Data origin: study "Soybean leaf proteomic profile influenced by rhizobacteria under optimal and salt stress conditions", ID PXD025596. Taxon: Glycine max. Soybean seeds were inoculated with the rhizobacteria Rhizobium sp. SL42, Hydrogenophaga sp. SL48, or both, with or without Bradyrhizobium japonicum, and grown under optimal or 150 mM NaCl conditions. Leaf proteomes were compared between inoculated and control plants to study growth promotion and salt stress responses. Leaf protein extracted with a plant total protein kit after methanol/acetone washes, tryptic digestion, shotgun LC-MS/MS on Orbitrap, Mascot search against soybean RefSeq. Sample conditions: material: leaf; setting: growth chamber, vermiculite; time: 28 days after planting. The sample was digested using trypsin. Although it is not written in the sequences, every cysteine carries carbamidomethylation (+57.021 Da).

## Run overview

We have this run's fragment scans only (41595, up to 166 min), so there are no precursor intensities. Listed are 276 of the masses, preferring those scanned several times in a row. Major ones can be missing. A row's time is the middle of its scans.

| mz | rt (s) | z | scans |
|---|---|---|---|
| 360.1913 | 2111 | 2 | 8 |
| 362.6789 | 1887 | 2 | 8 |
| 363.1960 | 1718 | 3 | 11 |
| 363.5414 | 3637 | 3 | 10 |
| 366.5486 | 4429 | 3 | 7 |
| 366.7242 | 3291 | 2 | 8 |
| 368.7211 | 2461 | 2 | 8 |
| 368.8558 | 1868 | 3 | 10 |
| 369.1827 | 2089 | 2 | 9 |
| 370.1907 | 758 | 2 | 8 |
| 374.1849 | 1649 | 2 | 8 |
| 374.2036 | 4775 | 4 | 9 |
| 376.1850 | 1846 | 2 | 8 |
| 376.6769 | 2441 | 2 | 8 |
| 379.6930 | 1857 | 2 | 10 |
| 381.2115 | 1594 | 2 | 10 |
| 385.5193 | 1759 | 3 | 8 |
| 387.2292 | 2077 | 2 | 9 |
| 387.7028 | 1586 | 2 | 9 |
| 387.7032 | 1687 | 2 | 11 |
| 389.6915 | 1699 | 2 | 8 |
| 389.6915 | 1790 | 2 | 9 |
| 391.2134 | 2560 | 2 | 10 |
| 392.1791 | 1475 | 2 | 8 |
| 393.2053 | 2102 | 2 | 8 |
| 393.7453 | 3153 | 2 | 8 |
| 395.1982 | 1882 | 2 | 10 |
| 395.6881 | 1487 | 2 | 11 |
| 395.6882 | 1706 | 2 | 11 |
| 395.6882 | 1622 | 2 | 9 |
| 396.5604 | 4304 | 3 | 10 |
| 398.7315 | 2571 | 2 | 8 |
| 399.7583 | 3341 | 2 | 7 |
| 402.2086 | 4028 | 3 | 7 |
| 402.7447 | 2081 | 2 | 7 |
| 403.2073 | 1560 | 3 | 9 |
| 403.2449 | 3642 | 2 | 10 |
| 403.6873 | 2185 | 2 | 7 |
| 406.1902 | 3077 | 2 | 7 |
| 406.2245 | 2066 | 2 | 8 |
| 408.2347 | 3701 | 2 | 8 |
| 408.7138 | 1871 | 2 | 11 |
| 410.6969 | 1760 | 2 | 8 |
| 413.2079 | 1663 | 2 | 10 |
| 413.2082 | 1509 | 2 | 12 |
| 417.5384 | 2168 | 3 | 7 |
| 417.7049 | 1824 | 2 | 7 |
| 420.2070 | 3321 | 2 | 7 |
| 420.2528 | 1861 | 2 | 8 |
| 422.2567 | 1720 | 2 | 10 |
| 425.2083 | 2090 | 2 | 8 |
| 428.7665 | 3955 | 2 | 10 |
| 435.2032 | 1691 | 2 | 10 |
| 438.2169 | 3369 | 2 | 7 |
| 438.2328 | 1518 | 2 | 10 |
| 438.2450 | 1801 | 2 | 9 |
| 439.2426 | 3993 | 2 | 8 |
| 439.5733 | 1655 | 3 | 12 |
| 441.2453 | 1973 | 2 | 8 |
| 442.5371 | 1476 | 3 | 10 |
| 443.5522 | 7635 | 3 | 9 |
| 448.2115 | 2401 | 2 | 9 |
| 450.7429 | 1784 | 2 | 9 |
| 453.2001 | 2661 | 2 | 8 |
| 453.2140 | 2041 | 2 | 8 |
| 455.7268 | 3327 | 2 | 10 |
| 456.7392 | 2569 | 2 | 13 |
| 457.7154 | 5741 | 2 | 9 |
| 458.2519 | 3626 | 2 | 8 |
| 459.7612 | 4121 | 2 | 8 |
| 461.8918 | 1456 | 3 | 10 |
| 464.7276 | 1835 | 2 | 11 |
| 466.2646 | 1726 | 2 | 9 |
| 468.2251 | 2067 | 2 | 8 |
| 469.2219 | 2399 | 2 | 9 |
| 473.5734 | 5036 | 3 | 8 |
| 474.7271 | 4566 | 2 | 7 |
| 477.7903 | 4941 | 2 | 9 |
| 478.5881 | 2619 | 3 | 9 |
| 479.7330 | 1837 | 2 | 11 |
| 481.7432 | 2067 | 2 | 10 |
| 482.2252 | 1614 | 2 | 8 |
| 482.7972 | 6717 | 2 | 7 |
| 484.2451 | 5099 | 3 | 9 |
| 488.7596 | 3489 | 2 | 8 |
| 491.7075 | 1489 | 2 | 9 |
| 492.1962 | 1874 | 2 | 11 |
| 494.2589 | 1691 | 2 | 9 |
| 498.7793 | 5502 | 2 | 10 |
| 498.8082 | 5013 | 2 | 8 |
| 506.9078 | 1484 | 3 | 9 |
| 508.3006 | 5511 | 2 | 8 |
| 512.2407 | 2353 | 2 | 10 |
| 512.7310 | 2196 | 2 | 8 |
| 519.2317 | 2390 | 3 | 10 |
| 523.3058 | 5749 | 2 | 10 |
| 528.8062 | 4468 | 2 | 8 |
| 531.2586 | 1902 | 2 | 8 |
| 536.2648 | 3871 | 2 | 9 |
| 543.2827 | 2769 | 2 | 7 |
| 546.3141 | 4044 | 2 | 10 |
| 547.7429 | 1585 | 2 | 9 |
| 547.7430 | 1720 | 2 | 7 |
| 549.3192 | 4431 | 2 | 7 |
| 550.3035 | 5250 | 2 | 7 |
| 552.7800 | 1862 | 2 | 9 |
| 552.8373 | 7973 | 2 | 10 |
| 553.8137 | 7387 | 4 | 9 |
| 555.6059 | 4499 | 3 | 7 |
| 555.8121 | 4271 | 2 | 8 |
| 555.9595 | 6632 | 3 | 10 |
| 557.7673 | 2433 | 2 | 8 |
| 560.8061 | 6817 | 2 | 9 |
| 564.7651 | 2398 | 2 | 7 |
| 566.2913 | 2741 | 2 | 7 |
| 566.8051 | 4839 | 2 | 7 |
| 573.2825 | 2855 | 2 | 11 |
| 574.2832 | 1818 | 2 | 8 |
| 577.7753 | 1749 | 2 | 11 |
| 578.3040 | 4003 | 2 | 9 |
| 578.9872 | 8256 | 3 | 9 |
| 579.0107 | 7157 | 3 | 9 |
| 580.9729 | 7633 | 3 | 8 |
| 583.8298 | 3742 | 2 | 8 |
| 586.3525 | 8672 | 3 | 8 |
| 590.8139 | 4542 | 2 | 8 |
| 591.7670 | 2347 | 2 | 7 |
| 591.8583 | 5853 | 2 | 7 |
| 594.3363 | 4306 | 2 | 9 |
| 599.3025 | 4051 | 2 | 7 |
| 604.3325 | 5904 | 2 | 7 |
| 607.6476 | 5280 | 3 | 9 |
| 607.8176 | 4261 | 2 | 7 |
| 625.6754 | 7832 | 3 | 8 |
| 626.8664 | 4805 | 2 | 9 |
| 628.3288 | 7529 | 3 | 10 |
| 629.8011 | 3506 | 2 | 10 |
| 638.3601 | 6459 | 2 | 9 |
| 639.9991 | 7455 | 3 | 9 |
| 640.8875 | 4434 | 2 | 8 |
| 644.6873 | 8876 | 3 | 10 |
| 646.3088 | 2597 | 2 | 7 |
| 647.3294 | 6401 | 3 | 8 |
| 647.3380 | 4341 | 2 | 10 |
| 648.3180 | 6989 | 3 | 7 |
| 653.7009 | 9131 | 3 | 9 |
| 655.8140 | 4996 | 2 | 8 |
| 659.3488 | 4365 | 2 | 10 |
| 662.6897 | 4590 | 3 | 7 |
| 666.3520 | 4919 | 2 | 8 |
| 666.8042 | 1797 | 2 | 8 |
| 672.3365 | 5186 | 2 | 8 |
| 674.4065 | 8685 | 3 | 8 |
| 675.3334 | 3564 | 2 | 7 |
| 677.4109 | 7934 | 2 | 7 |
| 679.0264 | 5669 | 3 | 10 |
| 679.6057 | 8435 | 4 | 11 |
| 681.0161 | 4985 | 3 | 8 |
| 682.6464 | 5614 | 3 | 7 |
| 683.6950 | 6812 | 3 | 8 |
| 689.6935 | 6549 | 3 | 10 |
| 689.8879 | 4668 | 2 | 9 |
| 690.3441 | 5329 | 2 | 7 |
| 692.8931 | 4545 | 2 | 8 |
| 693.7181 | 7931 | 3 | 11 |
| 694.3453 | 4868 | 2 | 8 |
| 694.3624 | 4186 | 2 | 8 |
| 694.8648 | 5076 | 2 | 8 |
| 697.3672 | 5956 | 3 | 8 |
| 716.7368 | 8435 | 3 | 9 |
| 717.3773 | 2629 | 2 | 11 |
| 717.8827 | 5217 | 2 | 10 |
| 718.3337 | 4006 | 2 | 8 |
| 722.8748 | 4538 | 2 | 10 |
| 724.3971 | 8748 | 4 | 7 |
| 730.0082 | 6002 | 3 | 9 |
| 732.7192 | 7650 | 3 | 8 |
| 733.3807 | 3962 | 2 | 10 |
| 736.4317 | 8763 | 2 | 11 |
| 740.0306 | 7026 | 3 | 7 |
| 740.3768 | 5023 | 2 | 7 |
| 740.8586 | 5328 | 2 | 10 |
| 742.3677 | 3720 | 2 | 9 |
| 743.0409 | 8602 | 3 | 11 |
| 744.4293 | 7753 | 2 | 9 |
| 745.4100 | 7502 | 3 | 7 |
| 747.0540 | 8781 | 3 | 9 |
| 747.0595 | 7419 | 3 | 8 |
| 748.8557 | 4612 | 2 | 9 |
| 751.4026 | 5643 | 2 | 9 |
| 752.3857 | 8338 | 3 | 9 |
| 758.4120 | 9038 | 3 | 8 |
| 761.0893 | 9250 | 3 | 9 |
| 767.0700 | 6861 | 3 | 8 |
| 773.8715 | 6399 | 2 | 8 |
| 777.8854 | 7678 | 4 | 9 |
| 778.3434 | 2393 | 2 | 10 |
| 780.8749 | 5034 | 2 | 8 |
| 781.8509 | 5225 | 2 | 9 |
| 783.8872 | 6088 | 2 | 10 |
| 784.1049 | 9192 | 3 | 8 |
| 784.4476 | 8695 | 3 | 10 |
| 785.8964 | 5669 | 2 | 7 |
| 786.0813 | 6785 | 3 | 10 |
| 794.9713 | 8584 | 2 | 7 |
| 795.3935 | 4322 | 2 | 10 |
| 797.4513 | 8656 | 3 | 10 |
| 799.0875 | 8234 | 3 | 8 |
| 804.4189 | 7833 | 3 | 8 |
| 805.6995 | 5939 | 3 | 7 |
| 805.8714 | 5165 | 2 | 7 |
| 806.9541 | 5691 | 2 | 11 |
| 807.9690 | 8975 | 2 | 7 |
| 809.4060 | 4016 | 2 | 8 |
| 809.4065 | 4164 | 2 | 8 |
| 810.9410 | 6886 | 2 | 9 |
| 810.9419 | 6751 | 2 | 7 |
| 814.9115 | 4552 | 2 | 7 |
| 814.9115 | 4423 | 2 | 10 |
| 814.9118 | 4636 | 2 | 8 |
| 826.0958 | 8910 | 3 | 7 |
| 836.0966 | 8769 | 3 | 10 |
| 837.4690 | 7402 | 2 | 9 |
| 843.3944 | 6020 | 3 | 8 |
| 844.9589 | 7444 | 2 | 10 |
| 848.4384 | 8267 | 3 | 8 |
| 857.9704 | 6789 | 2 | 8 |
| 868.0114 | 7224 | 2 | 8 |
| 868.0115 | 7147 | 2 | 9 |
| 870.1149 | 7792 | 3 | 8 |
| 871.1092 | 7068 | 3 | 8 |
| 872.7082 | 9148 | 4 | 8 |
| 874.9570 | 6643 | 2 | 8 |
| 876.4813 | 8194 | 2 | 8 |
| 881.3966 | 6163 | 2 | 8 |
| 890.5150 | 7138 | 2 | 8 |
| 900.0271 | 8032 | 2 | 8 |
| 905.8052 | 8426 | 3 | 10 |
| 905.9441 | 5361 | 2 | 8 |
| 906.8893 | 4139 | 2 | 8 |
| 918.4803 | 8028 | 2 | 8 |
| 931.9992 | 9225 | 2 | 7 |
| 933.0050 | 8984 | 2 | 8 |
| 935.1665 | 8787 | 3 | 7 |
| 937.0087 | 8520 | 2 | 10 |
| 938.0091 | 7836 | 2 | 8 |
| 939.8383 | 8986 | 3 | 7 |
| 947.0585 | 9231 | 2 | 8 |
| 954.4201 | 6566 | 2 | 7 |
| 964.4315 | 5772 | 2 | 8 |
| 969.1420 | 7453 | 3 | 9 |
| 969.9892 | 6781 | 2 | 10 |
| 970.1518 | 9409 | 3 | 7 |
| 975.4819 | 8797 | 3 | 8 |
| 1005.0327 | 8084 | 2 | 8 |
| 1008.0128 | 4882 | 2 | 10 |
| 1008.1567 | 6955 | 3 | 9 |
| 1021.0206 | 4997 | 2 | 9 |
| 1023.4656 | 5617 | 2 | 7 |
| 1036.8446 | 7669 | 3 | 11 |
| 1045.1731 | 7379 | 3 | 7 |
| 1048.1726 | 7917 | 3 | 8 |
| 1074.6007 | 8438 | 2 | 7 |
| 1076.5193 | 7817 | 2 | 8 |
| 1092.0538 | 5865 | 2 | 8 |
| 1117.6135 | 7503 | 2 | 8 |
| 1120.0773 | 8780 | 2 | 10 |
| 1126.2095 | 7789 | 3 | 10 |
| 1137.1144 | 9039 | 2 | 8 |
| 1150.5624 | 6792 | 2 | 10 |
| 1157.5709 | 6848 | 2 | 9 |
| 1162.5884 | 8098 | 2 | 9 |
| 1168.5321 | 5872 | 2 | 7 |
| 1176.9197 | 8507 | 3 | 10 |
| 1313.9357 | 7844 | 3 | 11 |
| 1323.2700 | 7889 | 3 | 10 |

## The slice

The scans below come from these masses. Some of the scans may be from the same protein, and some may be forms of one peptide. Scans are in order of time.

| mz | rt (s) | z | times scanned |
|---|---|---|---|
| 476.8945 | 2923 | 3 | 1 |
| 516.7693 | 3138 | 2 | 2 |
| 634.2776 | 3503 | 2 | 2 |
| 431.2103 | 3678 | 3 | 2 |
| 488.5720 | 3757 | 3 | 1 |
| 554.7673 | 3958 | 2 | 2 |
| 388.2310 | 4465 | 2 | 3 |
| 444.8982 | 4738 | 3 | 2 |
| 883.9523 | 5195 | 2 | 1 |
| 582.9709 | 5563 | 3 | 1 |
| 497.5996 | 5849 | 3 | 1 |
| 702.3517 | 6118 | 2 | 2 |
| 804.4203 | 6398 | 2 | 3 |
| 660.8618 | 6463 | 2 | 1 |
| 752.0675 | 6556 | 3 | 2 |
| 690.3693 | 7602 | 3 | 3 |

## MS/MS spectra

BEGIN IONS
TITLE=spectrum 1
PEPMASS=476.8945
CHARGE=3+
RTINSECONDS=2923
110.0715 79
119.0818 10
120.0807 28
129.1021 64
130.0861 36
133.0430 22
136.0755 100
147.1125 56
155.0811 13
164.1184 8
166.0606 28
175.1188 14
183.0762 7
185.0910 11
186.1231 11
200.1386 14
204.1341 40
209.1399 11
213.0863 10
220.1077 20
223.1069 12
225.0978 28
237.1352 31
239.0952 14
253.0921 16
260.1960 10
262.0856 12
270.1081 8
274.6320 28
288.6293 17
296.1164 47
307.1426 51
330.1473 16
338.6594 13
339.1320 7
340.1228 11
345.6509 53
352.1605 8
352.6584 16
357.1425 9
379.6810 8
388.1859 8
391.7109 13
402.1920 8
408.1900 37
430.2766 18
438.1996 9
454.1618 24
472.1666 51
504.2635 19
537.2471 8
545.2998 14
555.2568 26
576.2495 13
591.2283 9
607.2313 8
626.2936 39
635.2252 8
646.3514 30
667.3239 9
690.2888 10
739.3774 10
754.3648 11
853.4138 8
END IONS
Top candidate: VHDSHNIAFTCK (prob. 99%)
Labelled peaks: [(110.0715, "immonium H"), (120.0807, "immonium F"), (129.1021, "y1-18"), (130.0861, "y1-17"), (133.0430, "immonium C(cam)"), (147.1125, "y1"), (209.1399, "a2"), (237.1352, "b2"), (288.6293, "b5(2+)"), (307.1426, "y2"), (340.1228, "internal HDS"), (345.6509, "b6(2+)"), (352.1605, "b3"), (402.1920, "b7(2+)"), (408.1900, "y3"), (537.2471, "y4-18"), (555.2568, "y4"), (576.2495, "b5"), (626.2936, "y5"), (690.2888, "b6"), (739.3774, "y6"), (853.4138, "y7")]

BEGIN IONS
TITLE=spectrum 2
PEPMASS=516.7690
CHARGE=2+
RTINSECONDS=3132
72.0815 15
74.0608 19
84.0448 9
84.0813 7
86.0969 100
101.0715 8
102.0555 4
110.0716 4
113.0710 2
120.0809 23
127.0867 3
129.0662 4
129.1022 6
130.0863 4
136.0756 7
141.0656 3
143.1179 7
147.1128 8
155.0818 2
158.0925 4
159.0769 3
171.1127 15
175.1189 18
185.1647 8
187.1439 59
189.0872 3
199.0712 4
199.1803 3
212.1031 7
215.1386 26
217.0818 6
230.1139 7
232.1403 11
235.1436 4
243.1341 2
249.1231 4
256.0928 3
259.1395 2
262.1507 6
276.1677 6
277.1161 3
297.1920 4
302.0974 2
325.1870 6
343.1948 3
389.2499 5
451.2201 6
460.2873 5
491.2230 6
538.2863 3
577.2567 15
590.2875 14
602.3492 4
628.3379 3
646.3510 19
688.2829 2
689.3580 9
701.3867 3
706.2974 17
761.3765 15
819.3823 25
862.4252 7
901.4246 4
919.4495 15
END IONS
Top candidate: LGTDEGALTR (prob. 99%)
Labelled peaks: [(74.0608, "immonium T"), (84.0448, "immonium E-18"), (86.0969, "immonium L/I"), (102.0555, "immonium E"), (143.1179, "a2"), (158.0925, "y1-17"), (171.1127, "b2"), (175.1189, "y1"), (259.1395, "y2-17"), (276.1677, "y2"), (302.0974, "internal DEG"), (389.2499, "y3"), (451.2201, "y9-18(2+)"), (460.2873, "y4"), (628.3379, "y6-18"), (646.3510, "y6"), (761.3765, "y7"), (862.4252, "y8"), (919.4495, "y9")]
Probably co-isolated: GATLVVSGDGR (2+), giving b2 129.0662, b3 230.1139, y2 232.1403, b4 343.1948, y5 491.2230, y6 590.2875, y7 689.3580

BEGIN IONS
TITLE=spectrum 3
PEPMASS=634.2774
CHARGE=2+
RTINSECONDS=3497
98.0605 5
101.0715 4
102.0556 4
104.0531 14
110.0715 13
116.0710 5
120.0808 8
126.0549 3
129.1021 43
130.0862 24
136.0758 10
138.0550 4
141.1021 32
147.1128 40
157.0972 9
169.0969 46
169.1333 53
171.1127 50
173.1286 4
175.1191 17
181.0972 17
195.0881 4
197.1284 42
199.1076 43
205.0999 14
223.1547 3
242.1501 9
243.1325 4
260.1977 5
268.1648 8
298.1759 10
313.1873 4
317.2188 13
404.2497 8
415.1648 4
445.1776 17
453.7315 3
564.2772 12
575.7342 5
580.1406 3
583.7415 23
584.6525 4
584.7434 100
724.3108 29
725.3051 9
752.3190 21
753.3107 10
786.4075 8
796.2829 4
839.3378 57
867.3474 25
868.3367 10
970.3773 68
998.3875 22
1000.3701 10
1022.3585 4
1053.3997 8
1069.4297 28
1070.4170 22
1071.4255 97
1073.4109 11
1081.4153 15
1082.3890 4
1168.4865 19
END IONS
Top candidate: VPTMDCCSGIK (prob. 99%)
Labelled peaks: [(104.0531, "immonium M"), (129.1021, "y1-18"), (130.0862, "y1-17"), (147.1128, "y1"), (169.1333, "a2"), (171.1127, "internal GI"), (181.0972, "internal PT-18"), (197.1284, "b2"), (199.1076, "internal PT"), (260.1977, "y2"), (298.1759, "b3"), (317.2188, "y3"), (404.2497, "y4"), (445.1776, "internal PTMD"), (564.2772, "y5"), (575.7342, "y10-18(2+)"), (584.7434, "y10(2+)"), (724.3108, "y6"), (839.3378, "y7"), (970.3773, "y8"), (1071.4255, "y9"), (1168.4865, "y10")]

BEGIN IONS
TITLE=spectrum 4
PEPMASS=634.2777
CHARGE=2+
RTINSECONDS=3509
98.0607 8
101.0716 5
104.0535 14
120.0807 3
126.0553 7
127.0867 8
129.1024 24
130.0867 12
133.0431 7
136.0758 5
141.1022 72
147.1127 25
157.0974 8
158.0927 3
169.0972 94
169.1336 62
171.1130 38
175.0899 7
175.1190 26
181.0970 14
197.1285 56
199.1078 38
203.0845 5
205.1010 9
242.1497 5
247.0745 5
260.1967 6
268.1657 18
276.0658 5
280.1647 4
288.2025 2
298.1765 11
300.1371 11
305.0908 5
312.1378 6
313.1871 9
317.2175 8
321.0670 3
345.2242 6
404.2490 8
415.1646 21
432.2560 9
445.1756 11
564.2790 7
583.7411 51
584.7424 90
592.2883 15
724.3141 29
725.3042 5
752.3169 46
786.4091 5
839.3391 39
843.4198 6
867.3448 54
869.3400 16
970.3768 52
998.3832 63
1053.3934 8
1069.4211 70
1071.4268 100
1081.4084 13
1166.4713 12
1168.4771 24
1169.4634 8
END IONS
Same precursor as scan 3 and at about the same time. Recurring here: scan 3's y4, y5, y6, y7, y8, y9, y10 and y10(2+).
Top candidate: VPTMDCCSGIK (prob. 99%)
Labelled peaks: [(104.0535, "immonium M"), (129.1024, "y1-18"), (130.0867, "y1-17"), (133.0431, "immonium C(cam)"), (147.1127, "y1"), (169.1336, "a2"), (197.1285, "b2"), (260.1967, "y2"), (280.1647, "b3-18"), (298.1765, "b3"), (305.0908, "internal CSG"), (317.2175, "y3"), (404.2490, "y4"), (445.1756, "internal PTMD"), (564.2790, "y5"), (584.7424, "y10(2+)"), (724.3141, "y6"), (839.3391, "y7"), (970.3768, "y8"), (1071.4268, "y9"), (1168.4771, "y10")]

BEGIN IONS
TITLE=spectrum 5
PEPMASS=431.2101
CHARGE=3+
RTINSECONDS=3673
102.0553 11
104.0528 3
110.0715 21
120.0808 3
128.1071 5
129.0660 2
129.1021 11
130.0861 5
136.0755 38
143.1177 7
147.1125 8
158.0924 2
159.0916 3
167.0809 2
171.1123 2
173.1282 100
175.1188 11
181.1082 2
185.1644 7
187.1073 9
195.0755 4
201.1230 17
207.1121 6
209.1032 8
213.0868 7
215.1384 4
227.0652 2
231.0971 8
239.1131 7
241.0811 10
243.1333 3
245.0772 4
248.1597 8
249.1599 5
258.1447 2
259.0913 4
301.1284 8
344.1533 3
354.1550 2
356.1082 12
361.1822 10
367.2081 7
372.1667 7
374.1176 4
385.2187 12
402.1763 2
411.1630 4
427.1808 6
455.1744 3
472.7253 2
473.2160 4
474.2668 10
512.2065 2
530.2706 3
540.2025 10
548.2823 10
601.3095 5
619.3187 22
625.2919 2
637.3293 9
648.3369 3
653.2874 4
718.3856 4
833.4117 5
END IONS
Top candidate: SLEEDVAYHTK (prob. 99%)
Labelled peaks: [(102.0553, "immonium E"), (110.0715, "immonium H"), (129.1021, "y1-18"), (130.0861, "y1-17"), (136.0755, "immonium Y"), (143.1177, "internal VA-28"), (147.1125, "y1"), (171.1123, "internal VA"), (173.1282, "a2"), (201.1230, "b2"), (215.1384, "internal LE-28"), (227.0652, "internal ED-18"), (231.0971, "internal EE-28"), (239.1131, "internal HT"), (241.0811, "internal EE-18"), (243.1333, "internal LE"), (245.0772, "internal ED"), (248.1597, "y2"), (259.0913, "internal EE"), (301.1284, "internal YH"), (356.1082, "internal EED-18"), (367.2081, "y3-18"), (372.1667, "internal AYH"), (374.1176, "internal EED"), (385.2187, "y3"), (402.1763, "internal YHT"), (472.7253, "y8-18(2+)"), (473.2160, "y8-17(2+)"), (530.2706, "y4-18"), (548.2823, "y4"), (601.3095, "y5-18"), (619.3187, "y5"), (718.3856, "y6"), (833.4117, "y7")]

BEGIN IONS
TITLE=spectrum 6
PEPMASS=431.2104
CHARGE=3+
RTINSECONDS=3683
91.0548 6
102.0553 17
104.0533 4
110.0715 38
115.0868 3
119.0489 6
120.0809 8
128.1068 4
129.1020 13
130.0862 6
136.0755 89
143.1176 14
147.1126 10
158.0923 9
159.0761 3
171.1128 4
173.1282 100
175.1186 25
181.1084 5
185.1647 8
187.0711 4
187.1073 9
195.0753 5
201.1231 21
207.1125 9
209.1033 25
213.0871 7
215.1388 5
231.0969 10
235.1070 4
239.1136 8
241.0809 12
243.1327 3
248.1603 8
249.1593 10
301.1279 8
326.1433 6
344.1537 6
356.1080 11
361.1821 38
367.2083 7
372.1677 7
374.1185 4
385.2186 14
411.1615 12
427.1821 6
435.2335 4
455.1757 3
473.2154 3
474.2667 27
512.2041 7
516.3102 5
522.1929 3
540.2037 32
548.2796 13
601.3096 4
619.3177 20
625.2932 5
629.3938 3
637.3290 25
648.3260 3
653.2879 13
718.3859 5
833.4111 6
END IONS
The same precursor as scan 5 and at about the same time. Recurring here: scan 5's b2, y1, y2, y3, y4, y5, y6 and y7.
Top candidate: SLEEDVAYHTK (prob. 99%)
Labelled peaks: [(102.0553, "immonium E"), (110.0715, "immonium H"), (129.1020, "y1-18"), (130.0862, "y1-17"), (136.0755, "immonium Y"), (143.1176, "internal VA-28"), (147.1126, "y1"), (171.1128, "internal VA"), (173.1282, "a2"), (201.1231, "b2"), (207.1125, "internal AY-28"), (215.1388, "internal LE-28"), (235.1070, "internal AY"), (239.1136, "internal HT"), (243.1327, "internal LE"), (248.1603, "y2"), (301.1279, "internal YH"), (356.1080, "internal EED-18"), (367.2083, "y3-18"), (372.1677, "internal AYH"), (374.1185, "internal EED"), (385.2186, "y3"), (473.2154, "y8-17(2+)"), (548.2796, "y4"), (601.3096, "y5-18"), (619.3177, "y5"), (718.3859, "y6"), (833.4111, "y7")]

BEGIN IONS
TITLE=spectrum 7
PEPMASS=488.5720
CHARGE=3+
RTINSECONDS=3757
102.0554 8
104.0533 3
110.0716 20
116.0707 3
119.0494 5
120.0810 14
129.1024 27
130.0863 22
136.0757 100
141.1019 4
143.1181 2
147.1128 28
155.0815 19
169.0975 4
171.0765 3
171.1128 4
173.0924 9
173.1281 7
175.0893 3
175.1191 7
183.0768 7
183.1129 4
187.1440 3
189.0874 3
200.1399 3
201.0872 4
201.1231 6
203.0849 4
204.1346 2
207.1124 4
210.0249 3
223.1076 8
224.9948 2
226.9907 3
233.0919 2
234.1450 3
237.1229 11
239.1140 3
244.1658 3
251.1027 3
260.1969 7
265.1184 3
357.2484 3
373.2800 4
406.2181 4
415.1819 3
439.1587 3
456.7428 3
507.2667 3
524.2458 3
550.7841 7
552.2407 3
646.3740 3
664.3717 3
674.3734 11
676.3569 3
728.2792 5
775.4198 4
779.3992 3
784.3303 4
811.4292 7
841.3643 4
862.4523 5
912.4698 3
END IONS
Top candidate: EAYSTTHGEDLLK (prob. 99%)
Labelled peaks: [(102.0554, "a1"), (110.0716, "immonium H"), (129.1024, "y1-18"), (130.0863, "y1-17"), (136.0757, "immonium Y"), (147.1128, "y1"), (171.0765, "internal ST-18"), (173.0924, "a2"), (183.0768, "b2-18"), (187.1440, "y3(2+)"), (189.0874, "internal ST"), (201.0872, "b2"), (223.1076, "internal YS-28"), (233.0919, "internal YS-18"), (239.1140, "internal TH"), (251.1027, "internal YS"), (260.1969, "y2"), (373.2800, "y3"), (406.2181, "y7(2+)"), (415.1819, "b8-18(2+)"), (439.1587, "internal HGED"), (456.7428, "y8(2+)"), (507.2667, "y9(2+)"), (550.7841, "y10(2+)"), (674.3734, "y6"), (811.4292, "y7"), (912.4698, "y8")]

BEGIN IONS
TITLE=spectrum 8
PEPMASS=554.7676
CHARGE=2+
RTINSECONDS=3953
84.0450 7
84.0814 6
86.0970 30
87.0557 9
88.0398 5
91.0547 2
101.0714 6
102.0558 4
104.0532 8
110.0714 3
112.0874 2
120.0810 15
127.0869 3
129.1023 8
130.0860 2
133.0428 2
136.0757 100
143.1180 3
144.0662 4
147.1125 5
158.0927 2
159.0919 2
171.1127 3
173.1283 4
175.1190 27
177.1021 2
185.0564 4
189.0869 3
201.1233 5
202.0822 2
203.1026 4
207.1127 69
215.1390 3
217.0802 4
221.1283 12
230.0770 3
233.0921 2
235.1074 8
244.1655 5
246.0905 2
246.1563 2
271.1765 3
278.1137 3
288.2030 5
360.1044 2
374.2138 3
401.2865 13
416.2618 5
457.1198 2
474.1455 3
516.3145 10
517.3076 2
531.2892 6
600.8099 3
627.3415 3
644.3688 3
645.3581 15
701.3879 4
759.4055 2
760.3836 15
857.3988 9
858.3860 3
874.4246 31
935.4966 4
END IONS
Top candidate: AYNDEDLIR (prob. 99%)
Labelled peaks: [(84.0450, "immonium E-18"), (86.0970, "immonium L/I"), (87.0557, "immonium N"), (88.0398, "immonium D"), (102.0558, "immonium E"), (112.0874, "immonium R-17"), (136.0757, "immonium Y"), (158.0927, "y1-17"), (175.1190, "y1"), (202.0822, "internal ND-28"), (207.1127, "a2"), (230.0770, "internal ND"), (235.1074, "b2"), (271.1765, "y2-17"), (278.1137, "internal YN"), (288.2030, "y2"), (360.1044, "internal DED"), (401.2865, "y3"), (474.1455, "internal NDED"), (516.3145, "y4"), (627.3415, "y5-18"), (645.3581, "y5"), (760.3836, "y6"), (857.3988, "y7-17"), (874.4246, "y7")]

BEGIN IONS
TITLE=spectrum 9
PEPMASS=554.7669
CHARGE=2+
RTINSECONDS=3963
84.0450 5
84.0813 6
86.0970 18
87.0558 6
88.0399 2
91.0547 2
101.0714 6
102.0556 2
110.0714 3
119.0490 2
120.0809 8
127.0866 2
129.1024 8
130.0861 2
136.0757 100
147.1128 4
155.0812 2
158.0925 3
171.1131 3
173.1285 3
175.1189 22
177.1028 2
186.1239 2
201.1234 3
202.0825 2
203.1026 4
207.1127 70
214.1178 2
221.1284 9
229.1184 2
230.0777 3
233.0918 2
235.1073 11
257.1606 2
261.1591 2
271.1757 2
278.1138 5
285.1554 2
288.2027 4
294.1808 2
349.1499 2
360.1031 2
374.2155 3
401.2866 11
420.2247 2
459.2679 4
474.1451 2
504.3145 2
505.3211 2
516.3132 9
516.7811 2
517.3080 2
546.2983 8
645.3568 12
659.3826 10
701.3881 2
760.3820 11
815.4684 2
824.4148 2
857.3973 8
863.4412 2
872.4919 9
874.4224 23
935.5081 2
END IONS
Same precursor as scan 8 and at about the same time. Shared peaks include that scan's b2, y1, y2, y3, y4, y5, y6 and y7.
Top candidate: AYNDEDLIR (prob. 99%)
Labelled peaks: [(84.0450, "immonium E-18"), (86.0970, "immonium L/I"), (87.0558, "immonium N"), (88.0399, "immonium D"), (102.0556, "immonium E"), (136.0757, "immonium Y"), (158.0925, "y1-17"), (175.1189, "y1"), (201.1234, "internal DL-28"), (202.0825, "internal ND-28"), (207.1127, "a2"), (229.1184, "internal DL"), (230.0777, "internal ND"), (235.1073, "b2"), (271.1757, "y2-17"), (278.1138, "internal YN"), (288.2027, "y2"), (349.1499, "b3"), (360.1031, "internal DED"), (401.2866, "y3"), (474.1451, "internal NDED"), (516.3132, "y4"), (645.3568, "y5"), (760.3820, "y6"), (857.3973, "y7-17"), (874.4224, "y7")]
Probably co-isolated: AYGGVLSGGAVR (2+), giving y5 459.2679, y6 546.2983, y7 659.3826, y9 815.4684, y10 872.4919

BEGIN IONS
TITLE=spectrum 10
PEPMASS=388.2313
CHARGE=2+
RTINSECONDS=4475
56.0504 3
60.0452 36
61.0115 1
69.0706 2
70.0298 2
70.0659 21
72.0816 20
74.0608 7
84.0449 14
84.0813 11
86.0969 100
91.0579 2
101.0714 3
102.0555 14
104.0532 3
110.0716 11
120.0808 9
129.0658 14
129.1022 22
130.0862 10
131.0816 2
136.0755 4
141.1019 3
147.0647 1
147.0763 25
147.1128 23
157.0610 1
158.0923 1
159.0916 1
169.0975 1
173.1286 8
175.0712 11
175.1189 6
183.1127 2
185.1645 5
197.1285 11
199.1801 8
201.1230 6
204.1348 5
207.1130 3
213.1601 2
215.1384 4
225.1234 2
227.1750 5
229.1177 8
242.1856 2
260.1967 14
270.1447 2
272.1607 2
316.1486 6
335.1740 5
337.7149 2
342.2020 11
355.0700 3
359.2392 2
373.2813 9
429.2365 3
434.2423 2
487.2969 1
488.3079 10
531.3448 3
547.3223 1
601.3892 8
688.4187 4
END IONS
Top candidate: SSLDLLK (prob. 98%)
Labelled peaks: [(60.0452, "a1"), (84.0813, "immonium K-17"), (86.0969, "immonium L/I"), (129.1022, "y1-18"), (130.0862, "y1-17"), (147.0763, "a2"), (147.1128, "y1"), (157.0610, "b2-18"), (173.1286, "internal SL-28"), (175.0712, "b2"), (183.1127, "internal SL-18"), (199.1801, "internal LL-28"), (201.1230, "internal SL"), (227.1750, "internal LL"), (229.1177, "internal LD"), (242.1856, "y2-18"), (260.1967, "y2"), (270.1447, "b3-18"), (316.1486, "internal SLD"), (342.2020, "internal LDL"), (373.2813, "y3"), (429.2365, "internal SLDL"), (488.3079, "y4"), (601.3892, "y5"), (688.4187, "y6")]

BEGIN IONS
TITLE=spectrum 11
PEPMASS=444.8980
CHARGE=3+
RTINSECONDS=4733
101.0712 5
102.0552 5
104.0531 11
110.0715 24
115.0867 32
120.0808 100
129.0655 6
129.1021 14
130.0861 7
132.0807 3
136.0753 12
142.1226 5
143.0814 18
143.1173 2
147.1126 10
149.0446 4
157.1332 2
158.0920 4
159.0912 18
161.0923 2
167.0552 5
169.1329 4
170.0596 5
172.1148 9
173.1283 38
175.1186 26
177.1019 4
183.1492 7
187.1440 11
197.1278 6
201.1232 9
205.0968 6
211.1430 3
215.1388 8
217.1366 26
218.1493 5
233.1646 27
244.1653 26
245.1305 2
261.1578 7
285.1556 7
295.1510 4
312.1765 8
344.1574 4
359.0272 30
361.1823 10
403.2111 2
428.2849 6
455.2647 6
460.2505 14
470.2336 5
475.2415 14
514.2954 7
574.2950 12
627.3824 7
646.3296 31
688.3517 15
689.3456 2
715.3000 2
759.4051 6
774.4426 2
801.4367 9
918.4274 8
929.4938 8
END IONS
Top candidate: AAGGFGALNVYHR (prob. 99%)
Labelled peaks: [(110.0715, "immonium H"), (115.0867, "a2"), (120.0808, "immonium F"), (136.0753, "immonium Y"), (143.0814, "b2"), (158.0920, "y1-17"), (175.1186, "y1"), (295.1510, "y2-17"), (312.1765, "y2"), (475.2415, "y3"), (688.3517, "y5"), (801.4367, "y6"), (929.4938, "y8")]

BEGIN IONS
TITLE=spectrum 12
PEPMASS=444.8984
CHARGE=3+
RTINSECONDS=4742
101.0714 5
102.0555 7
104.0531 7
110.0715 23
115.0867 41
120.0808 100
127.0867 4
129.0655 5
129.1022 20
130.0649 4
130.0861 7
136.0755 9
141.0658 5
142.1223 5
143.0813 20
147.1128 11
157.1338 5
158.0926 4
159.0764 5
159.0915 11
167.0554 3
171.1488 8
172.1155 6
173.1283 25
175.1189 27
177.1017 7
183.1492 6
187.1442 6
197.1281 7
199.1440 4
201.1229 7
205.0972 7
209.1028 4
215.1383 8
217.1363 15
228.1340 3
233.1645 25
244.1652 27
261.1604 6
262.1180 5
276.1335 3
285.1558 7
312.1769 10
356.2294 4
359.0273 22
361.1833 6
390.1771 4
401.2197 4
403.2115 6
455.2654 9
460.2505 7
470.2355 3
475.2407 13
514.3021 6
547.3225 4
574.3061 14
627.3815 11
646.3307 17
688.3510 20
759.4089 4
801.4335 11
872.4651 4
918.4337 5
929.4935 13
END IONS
The same precursor as scan 11 and at about the same time. The peaks in common include scan 11's b2, y1, y2, y3, y5, y6 and y8.
Top candidate: AAGGFGALNVYHR (prob. 99%)
Labelled peaks: [(101.0714, "internal AG-28"), (110.0715, "immonium H"), (115.0867, "a2"), (120.0808, "immonium F"), (129.0655, "internal AG"), (136.0755, "immonium Y"), (143.0813, "b2"), (158.0926, "y1-17"), (175.1189, "y1"), (177.1017, "internal GF-28"), (205.0972, "internal GF"), (228.1340, "internal LN"), (262.1180, "internal GGF"), (276.1335, "internal FGA"), (312.1769, "y2"), (401.2197, "y6(2+)"), (475.2407, "y3"), (574.3061, "y4"), (688.3510, "y5"), (801.4335, "y6"), (872.4651, "y7"), (929.4935, "y8")]

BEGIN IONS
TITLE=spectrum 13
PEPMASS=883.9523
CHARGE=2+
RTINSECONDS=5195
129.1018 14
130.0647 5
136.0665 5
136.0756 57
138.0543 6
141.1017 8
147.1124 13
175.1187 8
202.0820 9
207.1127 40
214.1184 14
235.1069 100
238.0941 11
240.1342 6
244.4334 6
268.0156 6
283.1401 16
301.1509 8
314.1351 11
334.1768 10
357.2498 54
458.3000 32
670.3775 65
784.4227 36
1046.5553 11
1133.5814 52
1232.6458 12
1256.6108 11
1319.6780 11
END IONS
Top candidate: YAVNSVSYVNPDTPLK (prob. 99%)
Labelled peaks: [(129.1018, "y1-18"), (136.0756, "immonium Y"), (147.1124, "y1"), (202.0820, "internal NS"), (207.1127, "a2"), (214.1184, "internal VN"), (235.1069, "b2"), (283.1401, "internal VNS-18"), (301.1509, "internal VNS"), (314.1351, "internal PDT"), (334.1768, "b3"), (357.2498, "y3"), (458.3000, "y4"), (670.3775, "y6"), (784.4227, "y7"), (1046.5553, "y9"), (1133.5814, "y10"), (1232.6458, "y11"), (1319.6780, "y12")]

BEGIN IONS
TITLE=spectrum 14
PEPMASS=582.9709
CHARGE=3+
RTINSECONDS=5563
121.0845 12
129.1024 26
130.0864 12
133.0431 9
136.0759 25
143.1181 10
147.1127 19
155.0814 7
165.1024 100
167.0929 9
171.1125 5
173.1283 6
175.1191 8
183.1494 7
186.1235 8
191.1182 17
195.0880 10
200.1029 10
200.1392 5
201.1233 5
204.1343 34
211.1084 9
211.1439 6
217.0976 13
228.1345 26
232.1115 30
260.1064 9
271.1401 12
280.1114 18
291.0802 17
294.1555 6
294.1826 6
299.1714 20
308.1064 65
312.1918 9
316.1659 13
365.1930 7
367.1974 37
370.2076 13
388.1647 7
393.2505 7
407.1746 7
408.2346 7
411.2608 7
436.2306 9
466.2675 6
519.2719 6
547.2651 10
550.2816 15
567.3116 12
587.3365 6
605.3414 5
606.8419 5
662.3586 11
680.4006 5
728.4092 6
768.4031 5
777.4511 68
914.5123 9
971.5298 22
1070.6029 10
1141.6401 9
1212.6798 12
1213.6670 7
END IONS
Top candidate: FCVQAAVGHPLTVYGK (prob. 99%)
Labelled peaks: [(129.1024, "y1-18"), (130.0864, "y1-17"), (133.0431, "immonium C(cam)"), (136.0759, "immonium Y"), (143.1181, "internal AV-28"), (147.1127, "y1"), (167.0929, "internal GH-28"), (171.1125, "internal AV"), (173.1283, "internal TV-28"), (183.1494, "internal PL-28"), (186.1235, "y2-18"), (195.0880, "internal GH"), (200.1029, "internal QA"), (200.1392, "internal VQ-28"), (201.1233, "internal TV"), (204.1343, "y2"), (211.1439, "internal PL"), (228.1345, "internal VQ"), (232.1115, "internal CV-28"), (260.1064, "internal CV"), (271.1401, "internal QAA"), (280.1114, "a2"), (294.1555, "internal VGH"), (294.1826, "internal PLT-18"), (299.1714, "internal VQA"), (308.1064, "b2"), (312.1918, "internal PLT"), (365.1930, "internal AVGH"), (367.1974, "y3"), (370.2076, "internal VQAA"), (388.1647, "internal CVQ"), (407.1746, "b3"), (411.2608, "internal PLTV"), (466.2675, "y4"), (550.2816, "y5-17"), (567.3116, "y5"), (606.8419, "y12(2+)"), (662.3586, "y13-17(2+)"), (680.4006, "y6"), (777.4511, "y7"), (914.5123, "y8"), (971.5298, "y9"), (1070.6029, "y10"), (1141.6401, "y11"), (1212.6798, "y12")]

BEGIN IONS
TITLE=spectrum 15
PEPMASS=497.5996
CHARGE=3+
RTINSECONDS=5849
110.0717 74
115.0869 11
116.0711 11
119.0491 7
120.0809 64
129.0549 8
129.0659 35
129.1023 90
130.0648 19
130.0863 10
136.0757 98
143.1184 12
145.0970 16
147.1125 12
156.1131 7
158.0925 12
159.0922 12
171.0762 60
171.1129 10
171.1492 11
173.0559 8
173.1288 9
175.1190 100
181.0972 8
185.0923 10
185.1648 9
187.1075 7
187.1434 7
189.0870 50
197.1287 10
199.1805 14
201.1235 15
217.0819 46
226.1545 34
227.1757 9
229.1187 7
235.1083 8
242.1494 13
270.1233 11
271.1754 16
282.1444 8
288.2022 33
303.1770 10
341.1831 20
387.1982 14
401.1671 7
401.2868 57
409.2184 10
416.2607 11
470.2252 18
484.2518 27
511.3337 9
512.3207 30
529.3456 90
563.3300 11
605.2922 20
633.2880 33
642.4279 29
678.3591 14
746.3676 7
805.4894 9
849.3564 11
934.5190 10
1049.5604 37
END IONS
Top candidate: TDPKDEYLQLLR (prob. 99%)
Labelled peaks: [(136.0757, "immonium Y"), (158.0925, "y1-17"), (175.1190, "y1"), (189.0870, "a2"), (199.1805, "internal LL-28"), (217.0819, "b2"), (226.1545, "internal PK"), (227.1757, "internal LL"), (242.1494, "internal LQ"), (270.1233, "b5-18(2+)"), (271.1754, "y2-17"), (288.2022, "y2"), (341.1831, "internal DPK"), (401.2868, "y3"), (470.2252, "internal PKDE"), (511.3337, "y4-18"), (512.3207, "y4-17"), (529.3456, "y4"), (633.2880, "internal PKDEY"), (642.4279, "y5"), (746.3676, "internal PKDEYL"), (805.4894, "y6"), (849.3564, "b7"), (1049.5604, "y8")]

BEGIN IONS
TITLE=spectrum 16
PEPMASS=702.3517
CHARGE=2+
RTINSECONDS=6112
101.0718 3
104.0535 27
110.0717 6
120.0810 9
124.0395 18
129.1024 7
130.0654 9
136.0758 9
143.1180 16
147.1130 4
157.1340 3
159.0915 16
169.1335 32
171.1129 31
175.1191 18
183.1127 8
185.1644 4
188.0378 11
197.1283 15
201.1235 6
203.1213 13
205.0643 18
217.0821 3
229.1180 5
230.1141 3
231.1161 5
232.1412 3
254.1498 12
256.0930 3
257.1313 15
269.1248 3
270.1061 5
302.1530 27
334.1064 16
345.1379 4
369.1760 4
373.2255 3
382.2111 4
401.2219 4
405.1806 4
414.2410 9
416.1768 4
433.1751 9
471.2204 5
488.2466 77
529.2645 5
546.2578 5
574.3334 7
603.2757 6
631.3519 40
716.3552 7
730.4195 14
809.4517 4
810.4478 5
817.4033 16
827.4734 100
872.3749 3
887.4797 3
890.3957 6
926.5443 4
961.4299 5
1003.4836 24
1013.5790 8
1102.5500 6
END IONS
Top candidate: AVMVWTLDPSER (prob. 99%)
Labelled peaks: [(104.0535, "immonium M"), (143.1180, "a2"), (159.0915, "immonium W"), (171.1129, "b2"), (175.1191, "y1"), (302.1530, "b3"), (373.2255, "a4"), (401.2219, "b4"), (471.2204, "y4-17"), (488.2466, "y4"), (603.2757, "y5"), (716.3552, "y6"), (817.4033, "y7"), (1003.4836, "y8"), (1102.5500, "y9")]

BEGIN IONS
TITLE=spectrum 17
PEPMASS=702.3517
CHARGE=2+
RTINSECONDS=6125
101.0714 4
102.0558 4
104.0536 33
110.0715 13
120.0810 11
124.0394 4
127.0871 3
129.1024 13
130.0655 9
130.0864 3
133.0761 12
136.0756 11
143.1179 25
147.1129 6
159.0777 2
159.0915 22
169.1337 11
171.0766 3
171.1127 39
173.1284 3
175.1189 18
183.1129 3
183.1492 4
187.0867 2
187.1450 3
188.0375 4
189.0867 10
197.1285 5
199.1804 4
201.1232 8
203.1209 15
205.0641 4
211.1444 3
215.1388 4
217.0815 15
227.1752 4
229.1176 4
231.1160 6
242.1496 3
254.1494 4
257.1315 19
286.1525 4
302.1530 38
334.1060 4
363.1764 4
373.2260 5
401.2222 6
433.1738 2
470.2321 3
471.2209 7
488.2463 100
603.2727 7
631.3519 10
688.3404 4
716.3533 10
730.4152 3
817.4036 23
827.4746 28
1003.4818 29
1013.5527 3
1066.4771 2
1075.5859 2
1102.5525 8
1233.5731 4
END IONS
The same precursor as scan 16 and at about the same time. Shared peaks include scan 16's b4, y1, y4, y5, y6, y7, y8 and y9.
Top candidate: AVMVWTLDPSER (prob. 99%)
Labelled peaks: [(102.0558, "immonium E"), (104.0536, "immonium M"), (143.1179, "a2"), (159.0915, "immonium W"), (171.1127, "b2"), (175.1189, "y1"), (187.1450, "internal TL-28"), (189.0867, "internal SE-28"), (197.1285, "internal TL-18"), (201.1232, "internal LD-28"), (203.1209, "internal VM-28"), (215.1388, "internal TL"), (217.0815, "internal SE"), (229.1176, "internal LD"), (231.1160, "internal VM"), (286.1525, "y2-18"), (302.1530, "b3"), (373.2260, "a4"), (401.2222, "b4"), (470.2321, "y4-18"), (471.2209, "y4-17"), (488.2463, "y4"), (603.2727, "y5"), (716.3533, "y6"), (817.4036, "y7"), (1003.4818, "y8"), (1102.5525, "y9")]

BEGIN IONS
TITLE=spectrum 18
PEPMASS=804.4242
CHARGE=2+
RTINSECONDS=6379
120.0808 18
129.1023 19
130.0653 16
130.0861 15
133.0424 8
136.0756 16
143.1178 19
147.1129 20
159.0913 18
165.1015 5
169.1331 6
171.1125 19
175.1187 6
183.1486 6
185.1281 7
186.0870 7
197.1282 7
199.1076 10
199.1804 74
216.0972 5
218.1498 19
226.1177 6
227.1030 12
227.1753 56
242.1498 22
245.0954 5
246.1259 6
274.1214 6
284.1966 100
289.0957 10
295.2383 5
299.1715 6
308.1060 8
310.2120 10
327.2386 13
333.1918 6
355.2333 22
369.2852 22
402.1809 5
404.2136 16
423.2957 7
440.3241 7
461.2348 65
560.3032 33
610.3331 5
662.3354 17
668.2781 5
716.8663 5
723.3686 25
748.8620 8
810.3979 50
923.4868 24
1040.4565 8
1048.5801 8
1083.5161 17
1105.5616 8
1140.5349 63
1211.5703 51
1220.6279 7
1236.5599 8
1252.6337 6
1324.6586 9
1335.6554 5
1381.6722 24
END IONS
Top candidate: LLGLAGCLSYVGGEAK (prob. 99%)
Labelled peaks: [(129.1023, "y1-18"), (130.0861, "y1-17"), (133.0424, "immonium C(cam)"), (136.0756, "immonium Y"), (143.1178, "internal LG-28"), (147.1129, "y1"), (171.1125, "internal LG"), (185.1281, "internal LA"), (199.1804, "a2"), (218.1498, "y2"), (227.1753, "b2"), (242.1498, "internal GLA"), (246.1259, "internal CL-28"), (274.1214, "internal CL"), (284.1966, "b3"), (289.0957, "internal AGC"), (299.1715, "internal GLAG"), (355.2333, "internal LGLA"), (402.1809, "internal LAGC"), (404.2136, "y4"), (461.2348, "y5"), (560.3032, "y6"), (723.3686, "y7"), (810.3979, "y8"), (923.4868, "y9"), (1083.5161, "y10"), (1140.5349, "y11"), (1211.5703, "y12"), (1324.6586, "y13"), (1381.6722, "y14")]

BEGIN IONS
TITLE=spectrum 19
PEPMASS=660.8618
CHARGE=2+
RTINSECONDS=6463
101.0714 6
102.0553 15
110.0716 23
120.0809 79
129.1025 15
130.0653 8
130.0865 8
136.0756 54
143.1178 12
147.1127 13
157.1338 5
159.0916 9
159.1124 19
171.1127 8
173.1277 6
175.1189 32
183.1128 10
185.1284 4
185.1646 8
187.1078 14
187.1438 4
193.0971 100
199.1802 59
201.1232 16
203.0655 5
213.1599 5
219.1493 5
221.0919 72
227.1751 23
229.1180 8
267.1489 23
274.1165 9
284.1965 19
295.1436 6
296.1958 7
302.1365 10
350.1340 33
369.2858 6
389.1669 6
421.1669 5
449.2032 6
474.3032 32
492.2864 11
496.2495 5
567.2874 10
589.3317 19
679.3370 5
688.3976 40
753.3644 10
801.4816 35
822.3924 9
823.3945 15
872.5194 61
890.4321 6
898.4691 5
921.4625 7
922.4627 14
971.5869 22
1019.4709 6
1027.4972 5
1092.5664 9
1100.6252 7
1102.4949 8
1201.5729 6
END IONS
Top candidate: GYEVAIVDSLVR (prob. 99%)
Labelled peaks: [(102.0553, "immonium E"), (136.0756, "immonium Y"), (143.1178, "internal VA-28"), (157.1338, "internal AI-28"), (171.1127, "internal VA"), (173.1277, "internal SL-28"), (175.1189, "y1"), (183.1128, "internal SL-18"), (185.1284, "internal AI"), (185.1646, "internal IV-28"), (193.0971, "a2"), (201.1232, "internal SL"), (203.0655, "internal DS"), (213.1599, "internal IV"), (221.0919, "b2"), (229.1180, "internal EV"), (284.1965, "internal VAI"), (302.1365, "internal VDS"), (350.1340, "b3"), (449.2032, "b4"), (474.3032, "y4"), (589.3317, "y5"), (688.3976, "y6"), (801.4816, "y7"), (872.5194, "y8"), (971.5869, "y9"), (1100.6252, "y10")]

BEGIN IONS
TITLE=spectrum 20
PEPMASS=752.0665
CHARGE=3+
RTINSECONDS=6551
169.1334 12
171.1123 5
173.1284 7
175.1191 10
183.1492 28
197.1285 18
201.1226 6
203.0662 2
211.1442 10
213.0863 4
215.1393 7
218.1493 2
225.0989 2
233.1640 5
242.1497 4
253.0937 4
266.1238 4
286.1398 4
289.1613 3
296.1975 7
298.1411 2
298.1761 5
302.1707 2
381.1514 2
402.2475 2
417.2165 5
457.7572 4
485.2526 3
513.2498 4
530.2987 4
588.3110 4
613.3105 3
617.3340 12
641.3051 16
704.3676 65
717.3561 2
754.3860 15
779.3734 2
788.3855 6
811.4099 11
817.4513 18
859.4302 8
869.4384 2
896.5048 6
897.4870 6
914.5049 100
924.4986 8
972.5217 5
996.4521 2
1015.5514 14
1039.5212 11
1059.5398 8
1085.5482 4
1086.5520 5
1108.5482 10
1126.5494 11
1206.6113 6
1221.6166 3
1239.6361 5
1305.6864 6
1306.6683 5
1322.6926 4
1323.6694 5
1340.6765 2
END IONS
Top candidate: LFDHQLGLDSLTPISSIQNR (prob. 99%)
Labelled peaks: [(171.1123, "internal LG"), (173.1284, "internal SL-28"), (175.1191, "y1"), (183.1492, "internal PI-28"), (197.1285, "internal LT-18"), (201.1226, "internal SL"), (203.0662, "internal DS"), (211.1442, "internal PI"), (215.1393, "internal LT"), (225.0989, "internal DH-28"), (233.1640, "a2"), (242.1497, "internal QL"), (253.0937, "internal DH"), (266.1238, "internal HQ"), (286.1398, "internal GLD"), (289.1613, "y2"), (298.1761, "internal PIS"), (302.1707, "internal SLT"), (381.1514, "internal DHQ"), (417.2165, "y3"), (457.7572, "y8(2+)"), (485.2526, "a4"), (513.2498, "b4"), (530.2987, "y4"), (613.3105, "a5"), (617.3340, "y5"), (641.3051, "b5"), (704.3676, "y6"), (754.3860, "b6"), (811.4099, "b7"), (817.4513, "y7"), (896.5048, "y8-18"), (897.4870, "y8-17"), (914.5049, "y8"), (924.4986, "b8"), (1015.5514, "y9"), (1039.5212, "b9"), (1108.5482, "b10-18"), (1126.5494, "b10"), (1221.6166, "b11-18"), (1239.6361, "b11"), (1323.6694, "b12-17"), (1340.6765, "b12")]

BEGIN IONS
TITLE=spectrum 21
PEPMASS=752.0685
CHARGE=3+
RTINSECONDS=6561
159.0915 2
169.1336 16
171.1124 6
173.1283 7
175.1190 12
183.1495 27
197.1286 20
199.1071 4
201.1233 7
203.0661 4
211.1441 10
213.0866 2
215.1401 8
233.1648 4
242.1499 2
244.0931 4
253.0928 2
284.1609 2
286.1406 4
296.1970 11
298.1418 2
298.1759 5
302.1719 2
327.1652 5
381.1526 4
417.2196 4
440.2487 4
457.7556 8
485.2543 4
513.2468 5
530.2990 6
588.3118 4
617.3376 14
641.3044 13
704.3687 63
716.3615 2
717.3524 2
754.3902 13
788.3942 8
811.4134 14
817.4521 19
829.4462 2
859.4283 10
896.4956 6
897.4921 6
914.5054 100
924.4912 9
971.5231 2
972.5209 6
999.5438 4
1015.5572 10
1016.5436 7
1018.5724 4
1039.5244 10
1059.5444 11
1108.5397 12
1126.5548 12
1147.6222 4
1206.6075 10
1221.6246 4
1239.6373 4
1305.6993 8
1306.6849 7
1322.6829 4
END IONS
Same precursor as scan 20 and at about the same time. Recurring here: scan 20's y3, y4, y5, y6, y7, y8, y8(2+) and y9.
Top candidate: LFDHQLGLDSLTPISSIQNR (prob. 99%)
Labelled peaks: [(171.1124, "internal LG"), (173.1283, "internal SL-28"), (175.1190, "y1"), (183.1495, "internal PI-28"), (197.1286, "internal LT-18"), (199.1071, "internal TP"), (201.1233, "internal SL"), (203.0661, "internal DS"), (211.1441, "internal PI"), (215.1401, "internal LT"), (233.1648, "a2"), (242.1499, "internal QL"), (253.0928, "internal DH"), (284.1609, "internal SLT-18"), (286.1406, "internal GLD"), (298.1759, "internal PIS"), (302.1719, "internal SLT"), (381.1526, "internal DHQ"), (417.2196, "y3"), (457.7556, "y8(2+)"), (485.2543, "a4"), (513.2468, "b4"), (530.2990, "y4"), (617.3376, "y5"), (641.3044, "b5"), (704.3687, "y6"), (754.3902, "b6"), (811.4134, "b7"), (817.4521, "y7"), (896.4956, "y8-18"), (897.4921, "y8-18 iso1"), (914.5054, "y8"), (924.4912, "b8"), (1015.5572, "y9"), (1039.5244, "b9"), (1108.5397, "b10-18"), (1126.5548, "b10"), (1221.6246, "b11-18"), (1239.6373, "b11"), (1322.6829, "b12-18")]

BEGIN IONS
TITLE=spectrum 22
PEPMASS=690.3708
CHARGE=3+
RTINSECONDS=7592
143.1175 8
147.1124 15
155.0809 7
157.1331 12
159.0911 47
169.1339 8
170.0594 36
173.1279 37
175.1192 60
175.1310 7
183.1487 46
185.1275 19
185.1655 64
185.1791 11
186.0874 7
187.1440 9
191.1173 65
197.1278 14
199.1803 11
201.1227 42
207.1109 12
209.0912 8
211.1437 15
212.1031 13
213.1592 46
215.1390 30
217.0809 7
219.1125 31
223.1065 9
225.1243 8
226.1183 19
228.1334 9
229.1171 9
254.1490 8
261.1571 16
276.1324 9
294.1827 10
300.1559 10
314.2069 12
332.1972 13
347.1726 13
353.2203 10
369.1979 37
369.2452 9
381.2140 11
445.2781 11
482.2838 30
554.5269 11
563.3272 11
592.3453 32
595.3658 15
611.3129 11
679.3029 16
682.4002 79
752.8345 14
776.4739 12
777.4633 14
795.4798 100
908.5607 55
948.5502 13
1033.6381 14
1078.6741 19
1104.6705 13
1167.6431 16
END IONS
Top candidate: AFQGWGTNEGLIISILGHR (prob. 99%)
Labelled peaks: [(159.0911, "immonium W"), (173.1279, "internal IS-28"), (175.1192, "y1"), (186.0874, "internal QG"), (191.1173, "a2"), (201.1227, "internal IS"), (219.1125, "b2"), (276.1324, "internal FQ"), (300.1559, "internal EGL"), (314.2069, "internal IIS"), (347.1726, "b3"), (369.1979, "y3"), (482.2838, "y4"), (595.3658, "y5"), (682.4002, "y6"), (777.4633, "y7-18"), (795.4798, "y7"), (908.5607, "y8"), (1078.6741, "y10")]

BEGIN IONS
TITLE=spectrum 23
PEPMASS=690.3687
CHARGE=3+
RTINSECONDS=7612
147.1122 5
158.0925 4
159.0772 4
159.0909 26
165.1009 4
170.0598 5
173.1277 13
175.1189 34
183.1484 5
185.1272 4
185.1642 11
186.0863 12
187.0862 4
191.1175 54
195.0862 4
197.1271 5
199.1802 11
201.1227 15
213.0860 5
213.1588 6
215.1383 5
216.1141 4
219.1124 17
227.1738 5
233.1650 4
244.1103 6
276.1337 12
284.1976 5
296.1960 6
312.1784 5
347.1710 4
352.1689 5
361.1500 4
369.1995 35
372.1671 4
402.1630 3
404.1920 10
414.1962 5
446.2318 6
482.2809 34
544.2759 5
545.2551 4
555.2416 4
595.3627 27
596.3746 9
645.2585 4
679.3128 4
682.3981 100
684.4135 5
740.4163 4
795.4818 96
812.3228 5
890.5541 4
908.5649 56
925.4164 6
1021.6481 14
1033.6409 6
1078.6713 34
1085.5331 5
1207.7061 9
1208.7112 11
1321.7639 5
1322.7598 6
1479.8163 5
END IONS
Same precursor as scan 22 and at about the same time. The peaks in common include that scan's y1, y3, y4, y5, y6, y7, y8 and y10.
Top candidate: AFQGWGTNEGLIISILGHR (prob. 99%)
Labelled peaks: [(158.0925, "y1-17"), (159.0772, "internal GT"), (159.0909, "immonium W"), (173.1277, "internal IS-28"), (175.1189, "y1"), (186.0863, "internal QG"), (191.1175, "a2"), (195.0862, "internal GH"), (199.1802, "internal LI-28"), (201.1227, "internal IS"), (219.1124, "b2"), (227.1738, "internal LI"), (276.1337, "internal FQ"), (284.1976, "internal GLI"), (312.1784, "y2"), (347.1710, "b3"), (352.1689, "y3-17"), (369.1995, "y3"), (372.1671, "internal QGW"), (402.1630, "internal GTNE"), (404.1920, "b4"), (414.1962, "internal NEGL"), (482.2809, "y4"), (595.3627, "y5"), (682.3981, "y6"), (740.4163, "y14(2+)"), (795.4818, "y7"), (890.5541, "y8-18"), (908.5649, "y8"), (1021.6481, "y9"), (1078.6713, "y10"), (1207.7061, "y11"), (1208.7112, "y11 iso1"), (1321.7639, "y12"), (1322.7598, "y12 iso1"), (1479.8163, "y14")]

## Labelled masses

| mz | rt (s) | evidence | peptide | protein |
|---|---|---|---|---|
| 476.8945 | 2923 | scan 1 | VHDSHNIAFTCK | NAD-dependent epimerase/dehydratase domain-containing protein (I1N8V4) |
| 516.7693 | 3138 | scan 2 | LGTDEGALTR | Annexin (C6TFT8) |
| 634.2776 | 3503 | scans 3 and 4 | VPTMDCCSGIK | Bifunctional inhibitor/plant lipid transfer protein/seed storage helical domain-containing protein (C6SVG8) |
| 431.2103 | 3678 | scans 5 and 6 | SLEEDVAYHTK | Annexin (C6TFT8) |
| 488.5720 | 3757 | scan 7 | EAYSTTHGEDLLK | Annexin (C6TFT8) |
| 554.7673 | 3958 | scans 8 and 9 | AYNDEDLIR | Annexin (C6TFT8) |
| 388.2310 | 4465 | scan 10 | SSLDLLK | Annexin (C6TFT8) |
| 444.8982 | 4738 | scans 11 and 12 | AAGGFGALNVYHR | Uncharacterized protein (I1J937) |
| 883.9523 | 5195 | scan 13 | YAVNSVSYVNPDTPLK | Uncharacterized protein (I1J937) |
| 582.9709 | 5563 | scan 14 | FCVQAAVGHPLTVYGK | NAD-dependent epimerase/dehydratase domain-containing protein (I1N8V4) |
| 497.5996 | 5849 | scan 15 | TDPKDEYLQLLR | Annexin (C6TFT8) |
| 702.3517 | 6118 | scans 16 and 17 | AVMVWTLDPSER | Annexin (C6TFT8) |
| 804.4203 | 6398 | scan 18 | LLGLAGCLSYVGGEAK | Bifunctional inhibitor/plant lipid transfer protein/seed storage helical domain-containing protein (C6SVG8) |
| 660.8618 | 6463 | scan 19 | GYEVAIVDSLVR | NAD-dependent epimerase/dehydratase domain-containing protein (I1N8V4) |
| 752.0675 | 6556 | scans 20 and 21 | LFDHQLGLDSLTPISSIQNR | NAD-dependent epimerase/dehydratase domain-containing protein (I1N8V4) |
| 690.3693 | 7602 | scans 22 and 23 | AFQGWGTNEGLIISILGHR | Annexin (C6TFT8) |

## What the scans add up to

- Scans 1, 14, 19, 20 and 21: 4 peptides of NAD-dependent epimerase/dehydratase domain-containing protein (LOC100816616, I1N8V4). These scans cover residues 108-119, 121-140, 270-281 and 326-341 of its 477 residues.
- Scans 2, 5, 6, 7, 8, 9, 10, 15, 16, 17, 22 and 23: 8 peptides of Annexin (LOC100815639, C6TFT8). These scans cover residues 23-41, 51-63, 76-87, 114-120, 132-142, 183-191, 222-233 and 257-266 of its 315 residues.
- Scans 3, 4 and 18: 2 peptides of Bifunctional inhibitor/plant lipid transfer protein/seed storage helical domain-containing protein (LOC100499687, C6SVG8). These scans cover residues 38-64 of its 193 residues.
- Scans 11, 12 and 13: 2 peptides of Uncharacterized protein (LOC100782355, I1J937). These scans cover residues 136-148 and 367-382 of its 540 residues.